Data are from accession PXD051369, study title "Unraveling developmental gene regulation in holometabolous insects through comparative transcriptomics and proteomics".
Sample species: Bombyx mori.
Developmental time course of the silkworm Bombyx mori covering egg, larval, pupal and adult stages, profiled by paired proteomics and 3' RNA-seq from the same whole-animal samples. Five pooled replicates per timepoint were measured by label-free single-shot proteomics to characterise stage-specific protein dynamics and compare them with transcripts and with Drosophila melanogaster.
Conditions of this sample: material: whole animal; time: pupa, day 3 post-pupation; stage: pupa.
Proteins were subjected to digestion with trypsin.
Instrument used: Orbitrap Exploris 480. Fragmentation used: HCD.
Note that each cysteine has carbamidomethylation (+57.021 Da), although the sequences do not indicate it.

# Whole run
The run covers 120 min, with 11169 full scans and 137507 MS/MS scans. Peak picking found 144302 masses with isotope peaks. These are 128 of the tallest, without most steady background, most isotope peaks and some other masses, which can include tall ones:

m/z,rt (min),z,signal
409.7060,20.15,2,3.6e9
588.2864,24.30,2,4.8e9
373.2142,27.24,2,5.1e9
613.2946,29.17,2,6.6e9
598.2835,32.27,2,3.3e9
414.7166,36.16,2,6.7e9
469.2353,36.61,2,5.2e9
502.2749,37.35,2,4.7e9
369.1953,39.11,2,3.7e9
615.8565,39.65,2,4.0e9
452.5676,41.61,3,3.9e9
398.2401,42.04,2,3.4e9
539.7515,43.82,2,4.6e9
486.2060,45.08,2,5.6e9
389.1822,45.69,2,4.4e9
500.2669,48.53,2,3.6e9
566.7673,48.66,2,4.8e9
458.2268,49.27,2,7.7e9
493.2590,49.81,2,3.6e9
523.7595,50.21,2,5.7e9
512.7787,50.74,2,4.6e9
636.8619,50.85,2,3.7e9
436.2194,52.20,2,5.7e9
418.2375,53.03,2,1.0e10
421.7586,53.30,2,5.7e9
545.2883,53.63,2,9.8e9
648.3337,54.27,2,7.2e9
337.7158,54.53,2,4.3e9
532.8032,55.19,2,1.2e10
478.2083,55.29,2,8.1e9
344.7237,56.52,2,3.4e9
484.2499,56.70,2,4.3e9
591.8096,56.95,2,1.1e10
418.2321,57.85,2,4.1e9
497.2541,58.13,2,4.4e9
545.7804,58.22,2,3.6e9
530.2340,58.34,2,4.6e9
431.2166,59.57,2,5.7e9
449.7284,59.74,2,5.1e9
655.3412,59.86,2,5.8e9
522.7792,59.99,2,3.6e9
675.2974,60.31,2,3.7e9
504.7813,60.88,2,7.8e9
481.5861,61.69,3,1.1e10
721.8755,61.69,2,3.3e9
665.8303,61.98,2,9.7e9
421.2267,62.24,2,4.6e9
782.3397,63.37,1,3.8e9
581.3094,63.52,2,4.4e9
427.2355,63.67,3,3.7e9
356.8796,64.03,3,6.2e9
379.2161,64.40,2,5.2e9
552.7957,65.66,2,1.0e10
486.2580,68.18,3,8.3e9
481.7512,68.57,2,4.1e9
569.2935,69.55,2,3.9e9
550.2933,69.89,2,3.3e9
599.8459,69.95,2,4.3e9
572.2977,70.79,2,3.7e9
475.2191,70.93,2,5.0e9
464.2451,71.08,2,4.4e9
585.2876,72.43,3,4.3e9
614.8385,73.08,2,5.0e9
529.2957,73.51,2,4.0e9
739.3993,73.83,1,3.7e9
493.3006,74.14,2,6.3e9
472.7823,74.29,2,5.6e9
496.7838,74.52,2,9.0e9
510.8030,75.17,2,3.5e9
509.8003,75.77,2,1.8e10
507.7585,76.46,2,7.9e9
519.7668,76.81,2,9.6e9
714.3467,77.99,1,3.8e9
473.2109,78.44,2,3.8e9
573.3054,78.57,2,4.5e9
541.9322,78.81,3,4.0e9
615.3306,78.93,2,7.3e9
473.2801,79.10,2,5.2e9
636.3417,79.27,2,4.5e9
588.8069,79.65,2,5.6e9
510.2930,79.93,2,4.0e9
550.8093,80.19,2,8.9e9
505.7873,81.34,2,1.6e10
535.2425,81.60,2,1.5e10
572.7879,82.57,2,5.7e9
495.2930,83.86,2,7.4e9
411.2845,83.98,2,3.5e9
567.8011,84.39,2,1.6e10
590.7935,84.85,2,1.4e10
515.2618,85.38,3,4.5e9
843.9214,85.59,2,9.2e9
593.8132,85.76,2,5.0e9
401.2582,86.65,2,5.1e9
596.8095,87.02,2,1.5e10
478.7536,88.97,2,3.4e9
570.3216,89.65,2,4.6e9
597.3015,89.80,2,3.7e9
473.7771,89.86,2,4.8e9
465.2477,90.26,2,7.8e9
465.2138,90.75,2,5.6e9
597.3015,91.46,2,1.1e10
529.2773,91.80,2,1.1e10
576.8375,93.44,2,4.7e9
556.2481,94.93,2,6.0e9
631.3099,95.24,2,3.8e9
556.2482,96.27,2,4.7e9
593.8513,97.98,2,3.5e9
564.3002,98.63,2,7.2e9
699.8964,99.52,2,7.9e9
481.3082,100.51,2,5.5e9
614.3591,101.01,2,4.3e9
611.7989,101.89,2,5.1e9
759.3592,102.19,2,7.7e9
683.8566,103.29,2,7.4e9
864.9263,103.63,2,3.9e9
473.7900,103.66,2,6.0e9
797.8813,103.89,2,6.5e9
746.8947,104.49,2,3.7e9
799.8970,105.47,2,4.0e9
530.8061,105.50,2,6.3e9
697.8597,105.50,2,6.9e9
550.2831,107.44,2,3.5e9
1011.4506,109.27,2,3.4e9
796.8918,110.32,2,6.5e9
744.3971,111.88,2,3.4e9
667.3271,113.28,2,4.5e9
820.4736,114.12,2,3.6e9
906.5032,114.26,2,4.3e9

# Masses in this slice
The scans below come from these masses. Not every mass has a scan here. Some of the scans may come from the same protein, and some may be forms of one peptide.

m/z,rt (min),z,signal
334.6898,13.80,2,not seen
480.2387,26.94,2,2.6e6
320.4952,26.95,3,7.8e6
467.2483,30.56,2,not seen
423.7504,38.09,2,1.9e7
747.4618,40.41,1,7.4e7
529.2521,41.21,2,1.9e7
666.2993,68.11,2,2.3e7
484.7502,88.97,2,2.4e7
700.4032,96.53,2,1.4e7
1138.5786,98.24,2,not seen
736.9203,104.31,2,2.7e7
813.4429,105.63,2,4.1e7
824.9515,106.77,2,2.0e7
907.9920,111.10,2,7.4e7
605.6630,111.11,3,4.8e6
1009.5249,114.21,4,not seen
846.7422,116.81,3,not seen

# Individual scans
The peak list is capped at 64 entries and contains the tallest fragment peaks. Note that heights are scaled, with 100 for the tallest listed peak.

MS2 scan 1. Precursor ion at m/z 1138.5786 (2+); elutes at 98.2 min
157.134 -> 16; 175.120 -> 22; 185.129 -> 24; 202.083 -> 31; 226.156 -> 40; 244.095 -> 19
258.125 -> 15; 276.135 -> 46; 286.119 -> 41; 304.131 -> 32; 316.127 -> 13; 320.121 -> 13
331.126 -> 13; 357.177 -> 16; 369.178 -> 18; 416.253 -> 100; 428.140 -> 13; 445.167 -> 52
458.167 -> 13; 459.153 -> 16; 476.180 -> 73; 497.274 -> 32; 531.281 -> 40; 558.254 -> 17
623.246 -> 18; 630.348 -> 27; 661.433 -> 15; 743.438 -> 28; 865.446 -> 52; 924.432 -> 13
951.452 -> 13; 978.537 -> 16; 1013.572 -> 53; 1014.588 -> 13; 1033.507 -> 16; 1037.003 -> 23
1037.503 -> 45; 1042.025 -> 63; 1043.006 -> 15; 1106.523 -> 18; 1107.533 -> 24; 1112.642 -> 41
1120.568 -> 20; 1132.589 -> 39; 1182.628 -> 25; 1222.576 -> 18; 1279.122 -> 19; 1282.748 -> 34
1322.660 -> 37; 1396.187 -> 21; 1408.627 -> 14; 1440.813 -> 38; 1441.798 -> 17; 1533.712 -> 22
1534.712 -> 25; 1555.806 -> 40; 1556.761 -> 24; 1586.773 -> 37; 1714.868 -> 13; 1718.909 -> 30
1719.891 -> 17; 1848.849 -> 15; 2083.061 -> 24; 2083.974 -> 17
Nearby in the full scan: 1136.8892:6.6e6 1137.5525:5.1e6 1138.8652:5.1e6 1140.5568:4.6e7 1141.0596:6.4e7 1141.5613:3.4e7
Annotation:
202.083 b2
316.127 b3
331.126 internal SNE
357.177 internal NEL
416.253 y4
428.140 b4-17
445.167 b4
531.281 y5
558.254 b5
630.348 y6
743.438 y7
1013.572 y10
1112.642 y11
1282.748 y13
1440.813 y15
1533.712 b15
1534.712 b15 iso1
1718.909 y17
Best match: NSNELYDGTGIVGNVIVDPTAK
Assignment confidence: secure
Alternative assignments: -

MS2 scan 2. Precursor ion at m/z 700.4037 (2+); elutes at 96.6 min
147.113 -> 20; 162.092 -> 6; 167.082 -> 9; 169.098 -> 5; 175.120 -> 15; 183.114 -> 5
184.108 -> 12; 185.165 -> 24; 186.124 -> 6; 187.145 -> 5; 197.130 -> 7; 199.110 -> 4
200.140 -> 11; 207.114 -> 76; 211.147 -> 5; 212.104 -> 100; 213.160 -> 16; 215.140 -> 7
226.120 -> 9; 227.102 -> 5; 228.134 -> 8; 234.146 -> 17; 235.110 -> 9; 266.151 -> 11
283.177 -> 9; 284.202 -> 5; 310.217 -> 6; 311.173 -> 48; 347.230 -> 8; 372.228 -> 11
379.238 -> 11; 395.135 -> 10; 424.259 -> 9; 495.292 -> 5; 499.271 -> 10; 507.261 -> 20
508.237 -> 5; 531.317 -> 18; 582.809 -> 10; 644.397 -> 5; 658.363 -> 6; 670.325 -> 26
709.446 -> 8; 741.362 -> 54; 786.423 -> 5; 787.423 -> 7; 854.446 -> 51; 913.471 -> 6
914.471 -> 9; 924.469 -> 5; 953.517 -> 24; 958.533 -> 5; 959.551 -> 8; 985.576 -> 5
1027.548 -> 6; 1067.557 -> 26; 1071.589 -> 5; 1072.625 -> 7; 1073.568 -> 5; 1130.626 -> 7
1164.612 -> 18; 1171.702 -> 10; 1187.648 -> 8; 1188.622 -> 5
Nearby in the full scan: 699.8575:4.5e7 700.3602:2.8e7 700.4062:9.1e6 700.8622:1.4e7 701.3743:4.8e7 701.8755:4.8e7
Annotation:
147.113 y1
185.165 a2
213.160 b2
284.202 b3
347.230 y3
379.238 y7^2+
531.317 y5
644.397 y6
985.576 y9
1187.648 y11
Best match: LVAMNNLLPSSIK
Assignment confidence: probable
Alternative assignments: -
Probably mixed in: SFPNVLAYCISK/2 at m/z 699.86, with y2 234.146, b2 235.110, y4 507.261, b6 658.363, y5 670.325, y6 741.362, y7 854.446, y8 953.517, y9 1067.557, y10 1164.612

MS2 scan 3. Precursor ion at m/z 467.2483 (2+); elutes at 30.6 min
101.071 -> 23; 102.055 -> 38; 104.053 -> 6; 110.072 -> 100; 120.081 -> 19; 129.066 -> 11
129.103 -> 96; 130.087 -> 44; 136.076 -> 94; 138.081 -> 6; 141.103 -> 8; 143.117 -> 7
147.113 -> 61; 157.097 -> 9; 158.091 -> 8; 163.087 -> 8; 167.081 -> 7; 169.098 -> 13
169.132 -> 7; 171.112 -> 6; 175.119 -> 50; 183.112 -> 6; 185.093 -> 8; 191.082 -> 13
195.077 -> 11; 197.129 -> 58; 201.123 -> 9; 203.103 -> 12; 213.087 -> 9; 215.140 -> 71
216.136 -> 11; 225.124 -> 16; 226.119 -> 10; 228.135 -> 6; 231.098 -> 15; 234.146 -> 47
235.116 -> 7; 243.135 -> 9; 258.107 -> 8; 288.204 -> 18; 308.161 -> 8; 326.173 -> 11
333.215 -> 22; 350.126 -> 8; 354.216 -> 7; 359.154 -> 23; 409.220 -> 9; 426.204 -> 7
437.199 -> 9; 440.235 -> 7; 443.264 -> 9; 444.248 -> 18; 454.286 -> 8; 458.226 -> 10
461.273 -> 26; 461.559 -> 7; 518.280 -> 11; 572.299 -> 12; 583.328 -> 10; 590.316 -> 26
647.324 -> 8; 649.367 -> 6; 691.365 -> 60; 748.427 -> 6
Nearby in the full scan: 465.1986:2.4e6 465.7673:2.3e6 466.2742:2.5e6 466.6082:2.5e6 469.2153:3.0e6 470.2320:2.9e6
Annotation:
101.071 imm(Q)
102.055 a1
129.103 y1-18
130.087 y1-17
147.113 y1
215.140 a2
216.136 y2-18
225.124 b2-18
234.146 y2
243.135 b2
326.173 b3-18
333.215 y3
359.154 internal TEQ
443.264 y4-18
444.248 y4-17
458.226 internal TEQV
461.273 y4
590.316 y5
691.365 y6
Best match: ELTEQVSK
Assignment confidence: secure
Alternative assignments: -

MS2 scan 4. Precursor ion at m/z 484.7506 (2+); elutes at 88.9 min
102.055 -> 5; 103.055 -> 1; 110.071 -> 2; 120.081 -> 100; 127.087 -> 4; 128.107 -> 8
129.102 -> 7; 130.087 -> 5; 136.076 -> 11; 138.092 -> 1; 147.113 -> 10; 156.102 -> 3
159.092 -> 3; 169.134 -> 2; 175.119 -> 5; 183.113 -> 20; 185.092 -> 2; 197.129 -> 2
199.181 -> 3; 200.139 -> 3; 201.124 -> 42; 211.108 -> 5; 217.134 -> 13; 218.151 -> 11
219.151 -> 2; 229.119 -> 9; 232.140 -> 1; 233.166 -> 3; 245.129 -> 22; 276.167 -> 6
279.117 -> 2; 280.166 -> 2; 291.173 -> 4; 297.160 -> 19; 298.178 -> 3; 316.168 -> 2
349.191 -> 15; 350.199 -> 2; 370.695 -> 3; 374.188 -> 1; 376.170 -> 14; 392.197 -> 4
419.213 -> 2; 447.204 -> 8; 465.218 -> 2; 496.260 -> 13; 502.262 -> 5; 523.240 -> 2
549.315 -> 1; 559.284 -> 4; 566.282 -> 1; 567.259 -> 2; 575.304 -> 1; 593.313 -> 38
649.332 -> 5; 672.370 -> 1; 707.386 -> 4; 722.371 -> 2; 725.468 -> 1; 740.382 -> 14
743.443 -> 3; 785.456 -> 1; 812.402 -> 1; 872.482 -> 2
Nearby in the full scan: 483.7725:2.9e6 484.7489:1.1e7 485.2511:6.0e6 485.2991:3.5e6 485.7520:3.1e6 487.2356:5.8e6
Annotation:
102.055 a1
120.081 imm(F)
129.102 y1-18
130.087 y1-17
147.113 y1
200.139 y2-18
201.124 a2
211.108 b2-18
217.134 internal FP-28
218.151 y2
229.119 b2
245.129 internal FP
279.117 internal FM
297.160 y5^2+
349.191 y3
370.695 y6^2+
376.170 internal PFM
392.197 internal FPF
447.204 internal PFMA
496.260 y4
523.240 internal FPFM
593.313 y5
740.382 y6
Best match: EVFPFMAK
Assignment confidence: secure
Alternative assignments: -

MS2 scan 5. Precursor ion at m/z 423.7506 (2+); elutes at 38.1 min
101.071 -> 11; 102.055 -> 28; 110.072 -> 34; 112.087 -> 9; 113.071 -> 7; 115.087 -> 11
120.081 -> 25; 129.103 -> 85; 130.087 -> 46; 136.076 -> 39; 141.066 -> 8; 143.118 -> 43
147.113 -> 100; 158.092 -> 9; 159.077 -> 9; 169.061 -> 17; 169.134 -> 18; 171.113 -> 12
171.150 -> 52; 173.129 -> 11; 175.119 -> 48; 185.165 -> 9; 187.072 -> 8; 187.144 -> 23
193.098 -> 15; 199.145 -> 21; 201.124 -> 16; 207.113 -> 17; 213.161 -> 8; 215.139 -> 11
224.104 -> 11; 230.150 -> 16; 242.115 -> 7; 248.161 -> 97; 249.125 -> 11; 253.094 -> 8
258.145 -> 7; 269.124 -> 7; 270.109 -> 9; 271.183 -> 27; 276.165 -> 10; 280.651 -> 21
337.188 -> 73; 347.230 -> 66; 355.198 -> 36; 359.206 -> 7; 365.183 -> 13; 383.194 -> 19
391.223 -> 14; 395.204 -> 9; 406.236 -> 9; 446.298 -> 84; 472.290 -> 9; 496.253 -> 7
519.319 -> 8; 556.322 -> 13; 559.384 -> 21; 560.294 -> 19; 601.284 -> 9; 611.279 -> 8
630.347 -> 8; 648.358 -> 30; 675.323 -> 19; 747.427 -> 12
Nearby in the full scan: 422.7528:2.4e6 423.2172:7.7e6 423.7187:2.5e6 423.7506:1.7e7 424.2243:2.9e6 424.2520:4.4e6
Annotation:
102.055 a1
129.103 y1-18
130.087 y1-17
147.113 y1
159.077 a2
169.061 b2-18
187.072 b2
215.139 y4-17^2+
230.150 y2-18
248.161 y2
270.109 b3-18
347.230 y3
383.194 b4-18
446.298 y4
559.384 y5
Best match: EGTIVVTK
Assignment confidence: secure
Alternative assignments: -

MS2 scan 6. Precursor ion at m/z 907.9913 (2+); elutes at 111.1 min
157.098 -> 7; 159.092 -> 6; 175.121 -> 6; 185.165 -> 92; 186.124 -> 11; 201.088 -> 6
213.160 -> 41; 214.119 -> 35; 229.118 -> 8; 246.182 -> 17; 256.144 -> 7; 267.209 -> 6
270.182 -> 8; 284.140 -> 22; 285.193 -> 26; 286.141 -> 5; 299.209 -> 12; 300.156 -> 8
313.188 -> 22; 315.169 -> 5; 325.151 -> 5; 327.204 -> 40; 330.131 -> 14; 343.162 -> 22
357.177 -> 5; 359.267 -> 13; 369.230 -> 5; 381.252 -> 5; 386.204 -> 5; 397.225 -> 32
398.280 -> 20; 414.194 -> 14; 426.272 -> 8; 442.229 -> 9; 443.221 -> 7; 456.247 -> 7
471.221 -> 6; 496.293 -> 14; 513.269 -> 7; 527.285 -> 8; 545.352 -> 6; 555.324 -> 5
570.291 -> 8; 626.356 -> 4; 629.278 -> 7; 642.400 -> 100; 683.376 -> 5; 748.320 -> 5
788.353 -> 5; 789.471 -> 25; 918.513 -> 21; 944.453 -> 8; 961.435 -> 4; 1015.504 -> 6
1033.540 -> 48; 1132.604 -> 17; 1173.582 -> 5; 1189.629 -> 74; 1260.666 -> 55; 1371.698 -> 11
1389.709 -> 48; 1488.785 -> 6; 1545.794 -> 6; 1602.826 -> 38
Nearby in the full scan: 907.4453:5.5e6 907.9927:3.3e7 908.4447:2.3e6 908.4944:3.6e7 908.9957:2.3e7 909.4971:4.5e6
Annotation:
157.098 internal VG
159.092 imm(W)
185.165 a2
201.088 internal EA
213.160 b2
214.119 internal VGG
229.118 internal VE
246.182 y2
256.144 internal PW-28
270.182 b3
284.140 internal PW
286.141 internal GVE
299.209 a4
300.156 internal VEA
313.188 internal VGGV
327.204 b4
343.162 internal GGVE
357.177 internal GVEA
359.267 y3
397.225 internal PWI
398.280 a5
426.272 b5
496.293 internal PWIV
545.352 y4
626.356 b7
642.400 y5
683.376 b8
789.471 y6
918.513 y7
1033.540 y8
1132.604 y9
1173.582 b12
1189.629 y10
1260.666 y11
1371.698 y12-18
1389.709 y12
1488.785 y13
1545.794 y14
1602.826 y15
Best match: IVGGVEAGVDEFPWIVK
Assignment confidence: secure
Alternative assignments: -

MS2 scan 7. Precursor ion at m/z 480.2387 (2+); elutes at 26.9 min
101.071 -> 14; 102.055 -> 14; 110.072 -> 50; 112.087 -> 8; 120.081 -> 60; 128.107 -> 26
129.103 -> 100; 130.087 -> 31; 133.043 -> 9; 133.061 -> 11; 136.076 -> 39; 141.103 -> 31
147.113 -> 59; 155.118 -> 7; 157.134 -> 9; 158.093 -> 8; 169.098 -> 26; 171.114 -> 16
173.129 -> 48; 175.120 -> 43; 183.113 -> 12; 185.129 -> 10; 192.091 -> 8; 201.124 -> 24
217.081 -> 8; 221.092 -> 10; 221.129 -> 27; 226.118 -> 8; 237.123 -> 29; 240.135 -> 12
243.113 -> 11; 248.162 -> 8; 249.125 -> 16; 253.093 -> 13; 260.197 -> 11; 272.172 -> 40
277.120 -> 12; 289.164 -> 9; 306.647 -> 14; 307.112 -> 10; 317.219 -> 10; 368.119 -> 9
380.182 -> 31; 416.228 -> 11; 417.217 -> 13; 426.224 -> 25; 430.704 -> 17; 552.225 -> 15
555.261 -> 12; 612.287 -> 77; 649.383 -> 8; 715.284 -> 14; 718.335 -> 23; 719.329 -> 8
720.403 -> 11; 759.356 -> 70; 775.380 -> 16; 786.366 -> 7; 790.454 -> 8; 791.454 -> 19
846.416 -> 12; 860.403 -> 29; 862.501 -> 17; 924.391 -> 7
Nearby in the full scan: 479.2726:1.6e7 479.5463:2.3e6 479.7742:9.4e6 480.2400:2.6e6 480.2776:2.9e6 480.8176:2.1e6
Annotation:
102.055 imm(E)
110.072 imm(H)
112.087 imm(R-17)
120.081 imm(F)
158.093 y1-17
173.129 a2
175.120 y1
183.113 b2-18
201.124 b2
289.164 y2
306.647 y5^2+
380.182 y6^2+
426.224 y3
430.704 y7^2+
555.261 y4
612.287 y5
759.356 y6
860.403 y7
Best match: VTFGEHNR
Assignment confidence: secure
Alternative assignments: -

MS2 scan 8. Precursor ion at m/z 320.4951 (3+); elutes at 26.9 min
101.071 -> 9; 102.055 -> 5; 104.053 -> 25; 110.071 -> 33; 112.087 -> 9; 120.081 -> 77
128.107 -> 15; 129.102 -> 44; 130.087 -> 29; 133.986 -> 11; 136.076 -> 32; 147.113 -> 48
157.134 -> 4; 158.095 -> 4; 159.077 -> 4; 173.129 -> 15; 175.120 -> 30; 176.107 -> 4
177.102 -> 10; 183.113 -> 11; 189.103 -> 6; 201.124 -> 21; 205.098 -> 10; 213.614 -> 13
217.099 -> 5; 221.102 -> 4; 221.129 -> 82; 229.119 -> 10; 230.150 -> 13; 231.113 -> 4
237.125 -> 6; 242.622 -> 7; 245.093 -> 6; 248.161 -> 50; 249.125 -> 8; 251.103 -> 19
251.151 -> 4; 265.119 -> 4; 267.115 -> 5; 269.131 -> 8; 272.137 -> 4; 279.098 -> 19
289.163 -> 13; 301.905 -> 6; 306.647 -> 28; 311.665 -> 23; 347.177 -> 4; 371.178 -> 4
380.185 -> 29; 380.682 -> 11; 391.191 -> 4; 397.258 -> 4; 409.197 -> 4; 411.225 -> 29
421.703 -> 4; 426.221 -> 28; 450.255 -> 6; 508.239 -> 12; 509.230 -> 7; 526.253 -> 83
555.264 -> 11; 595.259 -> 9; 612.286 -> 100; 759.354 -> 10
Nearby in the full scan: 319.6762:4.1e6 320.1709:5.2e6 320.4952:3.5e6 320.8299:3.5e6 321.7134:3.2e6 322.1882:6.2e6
Same neutral mass as scan 7, in a different charge state and at about the same time. Shared peaks include that scan's y1, y2, y3, y4, y5, y5^2+, y6 and y6^2+.
Annotation:
102.055 imm(E)
110.071 imm(H)
112.087 imm(R-17)
120.081 imm(F)
158.095 y1-17
173.129 a2
175.120 y1
183.113 b2-18
201.124 b2
205.098 y3-17^2+
213.614 y3^2+
221.129 internal TF-28
231.113 internal TF-18
249.125 internal TF
269.131 y4-18^2+
272.137 y2-17
289.163 y2
306.647 y5^2+
371.178 y6-18^2+
380.185 y6^2+
409.197 y3-17
421.703 y7-18^2+
426.221 y3
555.264 y4
595.259 y5-17
612.286 y5
759.354 y6
Best match: VTFGEHNR
Assignment confidence: secure
Alternative assignments: -

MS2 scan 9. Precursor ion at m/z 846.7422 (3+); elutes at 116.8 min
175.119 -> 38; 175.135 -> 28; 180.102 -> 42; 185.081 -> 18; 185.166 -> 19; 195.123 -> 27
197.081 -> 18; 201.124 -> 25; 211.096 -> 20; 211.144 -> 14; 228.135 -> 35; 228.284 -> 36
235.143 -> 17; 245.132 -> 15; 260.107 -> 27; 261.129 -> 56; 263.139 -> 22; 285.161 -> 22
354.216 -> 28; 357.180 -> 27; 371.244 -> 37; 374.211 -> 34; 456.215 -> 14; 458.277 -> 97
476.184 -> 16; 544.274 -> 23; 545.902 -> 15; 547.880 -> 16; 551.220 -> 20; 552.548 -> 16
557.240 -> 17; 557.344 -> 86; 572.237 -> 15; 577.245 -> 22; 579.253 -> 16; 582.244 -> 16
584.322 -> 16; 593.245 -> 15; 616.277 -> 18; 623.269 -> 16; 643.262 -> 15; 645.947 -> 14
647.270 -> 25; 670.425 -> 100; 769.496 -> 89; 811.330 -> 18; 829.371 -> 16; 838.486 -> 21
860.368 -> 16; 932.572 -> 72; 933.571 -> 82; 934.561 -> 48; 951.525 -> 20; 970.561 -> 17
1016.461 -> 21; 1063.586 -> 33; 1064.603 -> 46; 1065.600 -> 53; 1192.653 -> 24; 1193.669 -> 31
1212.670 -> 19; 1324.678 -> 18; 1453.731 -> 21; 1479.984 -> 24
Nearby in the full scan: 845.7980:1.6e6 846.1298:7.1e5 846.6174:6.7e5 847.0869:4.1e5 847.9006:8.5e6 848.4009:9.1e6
Annotation: none
Best match: no confident match

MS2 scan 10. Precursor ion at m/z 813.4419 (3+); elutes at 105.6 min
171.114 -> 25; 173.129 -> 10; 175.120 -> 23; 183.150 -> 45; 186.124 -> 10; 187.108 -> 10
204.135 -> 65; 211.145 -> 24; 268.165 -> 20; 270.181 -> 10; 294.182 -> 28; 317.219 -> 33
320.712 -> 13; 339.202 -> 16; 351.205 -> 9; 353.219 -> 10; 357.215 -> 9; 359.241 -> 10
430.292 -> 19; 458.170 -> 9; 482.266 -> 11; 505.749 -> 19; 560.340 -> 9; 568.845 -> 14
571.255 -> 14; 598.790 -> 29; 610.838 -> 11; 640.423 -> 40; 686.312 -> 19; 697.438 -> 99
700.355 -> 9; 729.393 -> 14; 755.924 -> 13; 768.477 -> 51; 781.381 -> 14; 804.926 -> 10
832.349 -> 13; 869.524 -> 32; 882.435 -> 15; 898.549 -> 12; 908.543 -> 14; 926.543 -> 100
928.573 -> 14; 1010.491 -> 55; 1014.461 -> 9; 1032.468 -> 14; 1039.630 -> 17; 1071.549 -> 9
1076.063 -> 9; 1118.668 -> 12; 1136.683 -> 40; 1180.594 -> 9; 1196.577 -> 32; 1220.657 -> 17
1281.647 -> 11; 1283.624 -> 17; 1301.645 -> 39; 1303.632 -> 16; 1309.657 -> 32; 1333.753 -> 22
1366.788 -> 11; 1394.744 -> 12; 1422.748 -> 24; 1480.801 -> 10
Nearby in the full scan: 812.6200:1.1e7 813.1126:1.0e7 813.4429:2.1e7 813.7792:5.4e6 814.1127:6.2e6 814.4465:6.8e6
Annotation:
171.114 b2
175.120 y1
183.150 internal PL-28
187.108 internal VS
211.145 internal PL
268.165 internal PLG
270.181 b3
320.712 y6^2+
339.202 b4-18
357.215 b4
359.241 y3
568.845 y12^2+
640.423 y6
697.438 y7
768.477 y8
869.524 y9
908.543 y10-18
926.543 y10
1039.630 y11
1071.549 b10
1076.063 y21-17^2+
1118.668 y12-18
1136.683 y12
1283.624 b12-18
1301.645 b12
Best match: LGVSLTFSHETEPLGTAGPLALAR selected as M+1
Assignment confidence: secure
Alternative assignments: -

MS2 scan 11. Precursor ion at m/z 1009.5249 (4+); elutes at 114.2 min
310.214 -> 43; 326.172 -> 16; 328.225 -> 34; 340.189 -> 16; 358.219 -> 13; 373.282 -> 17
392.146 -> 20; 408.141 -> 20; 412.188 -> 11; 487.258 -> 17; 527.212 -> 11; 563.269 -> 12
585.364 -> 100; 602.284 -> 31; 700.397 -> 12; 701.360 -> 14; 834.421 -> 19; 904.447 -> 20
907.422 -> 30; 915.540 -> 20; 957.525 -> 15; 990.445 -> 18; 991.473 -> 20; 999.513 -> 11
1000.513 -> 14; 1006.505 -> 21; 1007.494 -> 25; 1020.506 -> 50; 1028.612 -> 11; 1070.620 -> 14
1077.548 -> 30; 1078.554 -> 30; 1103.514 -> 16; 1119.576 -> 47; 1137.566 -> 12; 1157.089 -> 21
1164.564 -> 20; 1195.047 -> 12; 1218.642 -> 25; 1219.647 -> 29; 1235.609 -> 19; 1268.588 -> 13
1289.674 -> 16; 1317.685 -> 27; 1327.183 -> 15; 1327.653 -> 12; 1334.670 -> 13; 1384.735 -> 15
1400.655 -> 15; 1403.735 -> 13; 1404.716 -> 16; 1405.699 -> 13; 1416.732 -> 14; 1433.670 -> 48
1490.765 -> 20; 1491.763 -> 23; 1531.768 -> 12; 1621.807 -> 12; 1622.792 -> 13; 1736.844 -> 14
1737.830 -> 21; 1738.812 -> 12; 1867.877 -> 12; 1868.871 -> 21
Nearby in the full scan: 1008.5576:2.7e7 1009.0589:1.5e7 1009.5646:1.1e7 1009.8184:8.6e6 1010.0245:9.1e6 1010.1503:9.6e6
Annotation:
310.214 b3
563.269 y5
834.421 y8
1020.506 y9
1077.548 y10
1078.554 y10 iso1
1164.564 y11
1235.609 y12
1334.670 y13
1404.716 y27-18^2+
1405.699 y14
Best match: VPISEAIKPICLPFNDDSLYVGVTAVASGWGTLTEEGK selected as M+1
Assignment confidence: outside chance
Alternative assignments: VPISEAIKPICLPFN(+0.98)DDSLYVGVTAVASGWGTLTEEGK - outside chance
Either deamidation, or the instrument picked a heavier isotope.

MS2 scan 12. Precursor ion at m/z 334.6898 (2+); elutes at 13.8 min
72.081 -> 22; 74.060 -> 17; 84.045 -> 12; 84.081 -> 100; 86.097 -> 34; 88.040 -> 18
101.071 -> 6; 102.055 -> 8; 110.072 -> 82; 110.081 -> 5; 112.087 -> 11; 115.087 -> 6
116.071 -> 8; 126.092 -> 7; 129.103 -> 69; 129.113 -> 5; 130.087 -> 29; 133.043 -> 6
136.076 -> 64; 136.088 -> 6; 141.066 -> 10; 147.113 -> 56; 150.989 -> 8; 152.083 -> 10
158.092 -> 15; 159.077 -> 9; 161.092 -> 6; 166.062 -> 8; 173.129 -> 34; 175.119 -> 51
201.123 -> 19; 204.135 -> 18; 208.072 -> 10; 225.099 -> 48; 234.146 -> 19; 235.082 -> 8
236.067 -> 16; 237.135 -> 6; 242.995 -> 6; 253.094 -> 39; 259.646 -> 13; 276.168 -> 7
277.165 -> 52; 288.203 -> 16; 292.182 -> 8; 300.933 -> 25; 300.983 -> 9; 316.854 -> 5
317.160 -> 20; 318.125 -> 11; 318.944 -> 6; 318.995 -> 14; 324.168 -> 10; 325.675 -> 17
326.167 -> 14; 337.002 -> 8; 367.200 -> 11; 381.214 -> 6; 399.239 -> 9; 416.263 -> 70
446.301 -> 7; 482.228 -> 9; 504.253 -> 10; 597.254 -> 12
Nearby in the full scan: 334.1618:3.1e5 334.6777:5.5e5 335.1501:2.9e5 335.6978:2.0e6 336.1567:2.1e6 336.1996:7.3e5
Annotation: none
Best match: no confident match

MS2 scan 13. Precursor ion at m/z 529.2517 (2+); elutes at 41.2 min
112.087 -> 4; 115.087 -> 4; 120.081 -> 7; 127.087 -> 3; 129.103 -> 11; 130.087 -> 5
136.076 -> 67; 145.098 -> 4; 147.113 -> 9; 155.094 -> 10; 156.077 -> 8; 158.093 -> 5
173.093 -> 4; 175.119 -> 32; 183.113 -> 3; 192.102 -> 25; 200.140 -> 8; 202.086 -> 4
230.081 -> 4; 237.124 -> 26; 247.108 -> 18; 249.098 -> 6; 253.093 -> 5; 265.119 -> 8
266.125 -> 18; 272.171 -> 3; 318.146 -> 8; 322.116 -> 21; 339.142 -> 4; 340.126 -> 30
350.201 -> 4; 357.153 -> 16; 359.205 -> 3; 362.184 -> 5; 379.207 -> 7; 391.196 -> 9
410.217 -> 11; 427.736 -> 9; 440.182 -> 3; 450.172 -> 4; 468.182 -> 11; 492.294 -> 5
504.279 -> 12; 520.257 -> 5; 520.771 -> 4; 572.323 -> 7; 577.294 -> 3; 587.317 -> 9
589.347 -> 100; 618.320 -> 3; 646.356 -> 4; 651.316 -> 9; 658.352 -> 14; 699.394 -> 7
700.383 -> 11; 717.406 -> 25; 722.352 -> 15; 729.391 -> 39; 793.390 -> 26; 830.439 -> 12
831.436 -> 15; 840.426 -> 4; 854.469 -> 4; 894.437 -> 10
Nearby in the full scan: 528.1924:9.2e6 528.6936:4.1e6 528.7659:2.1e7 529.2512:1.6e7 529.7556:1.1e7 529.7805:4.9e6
Annotation:
112.087 imm(R-17)
136.076 imm(Y)
158.093 y1-17
175.119 y1
237.124 a2
247.108 b2-18
265.119 b2
318.146 b3-18
391.196 y3
504.279 y4
587.317 y5-64
651.316 y5
658.352 y6-64
722.352 y6
729.391 y7-64
793.390 y7
830.439 y8-64
894.437 y8
Best match: YTAAM(+15.99)ITDR
Assignment confidence: secure
Alternative assignments: -

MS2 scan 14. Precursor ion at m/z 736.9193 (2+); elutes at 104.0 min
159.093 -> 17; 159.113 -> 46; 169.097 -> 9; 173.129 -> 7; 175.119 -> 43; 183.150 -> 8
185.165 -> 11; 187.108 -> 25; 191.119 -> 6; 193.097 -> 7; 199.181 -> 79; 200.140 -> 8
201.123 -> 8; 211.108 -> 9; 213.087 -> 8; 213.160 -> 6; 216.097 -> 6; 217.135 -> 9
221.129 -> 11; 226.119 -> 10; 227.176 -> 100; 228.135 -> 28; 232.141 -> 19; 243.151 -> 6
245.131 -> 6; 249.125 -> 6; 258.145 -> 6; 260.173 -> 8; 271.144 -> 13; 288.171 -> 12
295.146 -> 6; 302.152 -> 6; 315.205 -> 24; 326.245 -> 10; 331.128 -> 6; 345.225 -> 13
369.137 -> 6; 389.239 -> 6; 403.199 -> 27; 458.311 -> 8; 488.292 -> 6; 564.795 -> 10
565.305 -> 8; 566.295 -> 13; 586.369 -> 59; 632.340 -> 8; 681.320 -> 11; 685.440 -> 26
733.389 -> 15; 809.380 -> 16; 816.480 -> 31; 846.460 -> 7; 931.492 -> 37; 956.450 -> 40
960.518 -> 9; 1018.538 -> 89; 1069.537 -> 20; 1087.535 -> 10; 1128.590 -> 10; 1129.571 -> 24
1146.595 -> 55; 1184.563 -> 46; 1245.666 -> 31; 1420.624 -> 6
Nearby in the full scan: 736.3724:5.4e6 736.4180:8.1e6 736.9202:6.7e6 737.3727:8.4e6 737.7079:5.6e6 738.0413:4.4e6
Annotation: none
Best match: not identified

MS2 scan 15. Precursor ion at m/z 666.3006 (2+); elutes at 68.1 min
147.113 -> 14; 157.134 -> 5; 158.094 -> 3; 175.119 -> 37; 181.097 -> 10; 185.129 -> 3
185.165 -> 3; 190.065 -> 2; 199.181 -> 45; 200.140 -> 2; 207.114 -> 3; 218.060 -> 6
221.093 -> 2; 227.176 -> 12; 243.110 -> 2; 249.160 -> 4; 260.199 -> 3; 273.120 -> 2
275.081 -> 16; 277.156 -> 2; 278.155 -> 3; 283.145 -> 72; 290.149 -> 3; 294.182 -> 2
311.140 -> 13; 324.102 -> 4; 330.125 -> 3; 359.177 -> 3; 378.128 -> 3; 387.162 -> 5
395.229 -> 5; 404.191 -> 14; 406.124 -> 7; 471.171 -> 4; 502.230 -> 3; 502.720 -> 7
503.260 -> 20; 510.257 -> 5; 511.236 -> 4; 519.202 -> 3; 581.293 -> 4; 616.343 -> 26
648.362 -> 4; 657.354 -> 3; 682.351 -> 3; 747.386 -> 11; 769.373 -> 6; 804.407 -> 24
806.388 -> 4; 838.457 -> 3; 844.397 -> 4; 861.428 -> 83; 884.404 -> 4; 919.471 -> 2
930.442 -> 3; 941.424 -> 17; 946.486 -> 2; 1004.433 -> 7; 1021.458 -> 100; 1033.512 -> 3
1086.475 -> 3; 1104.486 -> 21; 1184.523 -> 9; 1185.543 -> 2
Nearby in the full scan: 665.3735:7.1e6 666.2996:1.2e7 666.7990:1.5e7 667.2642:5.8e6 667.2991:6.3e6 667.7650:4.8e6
Annotation:
158.094 y1-17
175.119 y1
190.065 internal CG-28
218.060 internal CG
273.120 y2-17
275.081 internal CGG
283.145 a2
290.149 y2
311.140 b2
324.102 internal YC
359.177 internal GGML
387.162 y3-17
404.191 y3
406.124 internal CGGM
471.171 b3
502.230 y9-18^2+
502.720 y9-17^2+
503.260 y4
511.236 y9^2+
616.343 y5
747.386 y6
804.407 y7
844.397 y8-17
861.428 y8
1004.433 y9-17
1021.458 y9
1184.523 y10
Best match: FYCGGMLVNDR
Assignment confidence: secure
Alternative assignments: -
Probably mixed in: IIYGDSTADTFK/2 at m/z 665.83, with y1 147.113, b2 227.176, y2 294.182, y3 395.229, y4 510.257, y5 581.293, y7 769.373, y8 884.404, y9 941.424, y10 1104.486

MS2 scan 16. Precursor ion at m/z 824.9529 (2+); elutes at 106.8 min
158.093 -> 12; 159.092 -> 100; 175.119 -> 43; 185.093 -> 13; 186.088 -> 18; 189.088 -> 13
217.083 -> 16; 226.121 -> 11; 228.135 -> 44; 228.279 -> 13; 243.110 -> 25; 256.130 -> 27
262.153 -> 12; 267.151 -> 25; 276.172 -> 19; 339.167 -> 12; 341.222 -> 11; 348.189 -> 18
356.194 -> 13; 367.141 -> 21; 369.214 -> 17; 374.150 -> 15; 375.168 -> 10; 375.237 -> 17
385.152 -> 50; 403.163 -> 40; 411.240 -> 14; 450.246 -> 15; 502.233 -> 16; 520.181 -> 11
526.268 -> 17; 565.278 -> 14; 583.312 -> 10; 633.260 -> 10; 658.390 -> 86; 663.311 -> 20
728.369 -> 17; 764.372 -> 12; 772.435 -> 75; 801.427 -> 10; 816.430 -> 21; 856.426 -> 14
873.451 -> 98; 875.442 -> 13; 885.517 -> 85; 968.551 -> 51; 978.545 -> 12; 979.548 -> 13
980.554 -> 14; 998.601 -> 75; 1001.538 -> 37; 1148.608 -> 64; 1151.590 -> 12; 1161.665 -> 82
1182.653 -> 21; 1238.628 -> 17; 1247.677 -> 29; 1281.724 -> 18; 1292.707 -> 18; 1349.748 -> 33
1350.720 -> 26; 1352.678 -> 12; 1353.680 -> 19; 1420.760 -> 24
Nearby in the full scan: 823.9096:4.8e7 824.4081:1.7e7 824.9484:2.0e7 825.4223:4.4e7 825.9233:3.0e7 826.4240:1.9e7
Annotation:
158.093 y1-17
175.119 y1
228.135 b2
243.110 internal NAG
262.153 y2
339.167 b4-17
341.222 internal LLN
356.194 b4
374.150 internal NAGM
375.237 y3
658.390 y6
772.435 y7
885.517 y8
998.601 y9
1161.665 y10
1292.707 y11
1420.760 y13
Best match: INAGMYLLNPSVLSR selected as M+1
Assignment confidence: secure
Alternative assignments: -

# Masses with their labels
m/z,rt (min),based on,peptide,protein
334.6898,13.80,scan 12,unknown,-
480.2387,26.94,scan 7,VTFGEHNR,Peptidase S1 domain-containing protein (A0A8R2LV40)
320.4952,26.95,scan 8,VTFGEHNR,Peptidase S1 domain-containing protein (A0A8R2LV40)
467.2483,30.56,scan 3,ELTEQVSK,mannose-1-phosphate guanylyltransferase (A0A8R2AKE3)
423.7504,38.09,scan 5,EGTIVVTK,mannose-1-phosphate guanylyltransferase (A0A8R2AKE3)
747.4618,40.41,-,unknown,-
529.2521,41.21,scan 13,YTAAM(+15.99)ITDR,Peptidase S1 domain-containing protein (A0A8R2LV40)
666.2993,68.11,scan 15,FYCGGMLVNDR,Peptidase S1 domain-containing protein (A0A8R2LV40)
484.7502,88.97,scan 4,EVFPFMAK,mannose-1-phosphate guanylyltransferase (A0A8R2AKE3)
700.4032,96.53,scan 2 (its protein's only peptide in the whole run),LVAMNNLLPSSIK,PIPK domain-containing protein (A0A8R2QX98) (rests on one peptide)
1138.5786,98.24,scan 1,NSNELYDGTGIVGNVIVDPTAK,mannose-1-phosphate guanylyltransferase (A0A8R2AKE3)
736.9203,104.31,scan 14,unknown,-
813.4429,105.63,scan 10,LGVSLTFSHETEPLGTAGPLALAR selected as M+1,mannose-1-phosphate guanylyltransferase (A0A8R2AKE3)
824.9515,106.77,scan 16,INAGMYLLNPSVLSR selected as M+1,mannose-1-phosphate guanylyltransferase (A0A8R2AKE3)
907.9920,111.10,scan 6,IVGGVEAGVDEFPWIVK,Peptidase S1 domain-containing protein (A0A8R2LV40)
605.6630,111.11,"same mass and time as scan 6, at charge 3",IVGGVEAGVDEFPWIVK,Peptidase S1 domain-containing protein (A0A8R2LV40)
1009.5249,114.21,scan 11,VPISEAIKPICLPFNDDSLYVGVTAVASGWGTLTEEGK selected as M+1 (only a guess),"Peptidase S1 domain-containing protein (A0A8R2LV40), if the peptide is right"
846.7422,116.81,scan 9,unknown,-

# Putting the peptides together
- Scans 1, 3, 4, 5, 10 and 16: 6 peptides of mannose-1-phosphate guanylyltransferase (101736019, A0A8R2AKE3). These scans cover residues 73-104, 140-147, 180-194, 205-212 and 249-270 of its 369 residues.
- Scans 6, 7, 8, 13 and 15: 4 peptides of Peptidase S1 domain-containing protein (692777, A0A8R2LV40). These scans cover residues 69-85, 92-102, 121-128 and 226-234 of its 611 residues. Scan 11 may belong here too.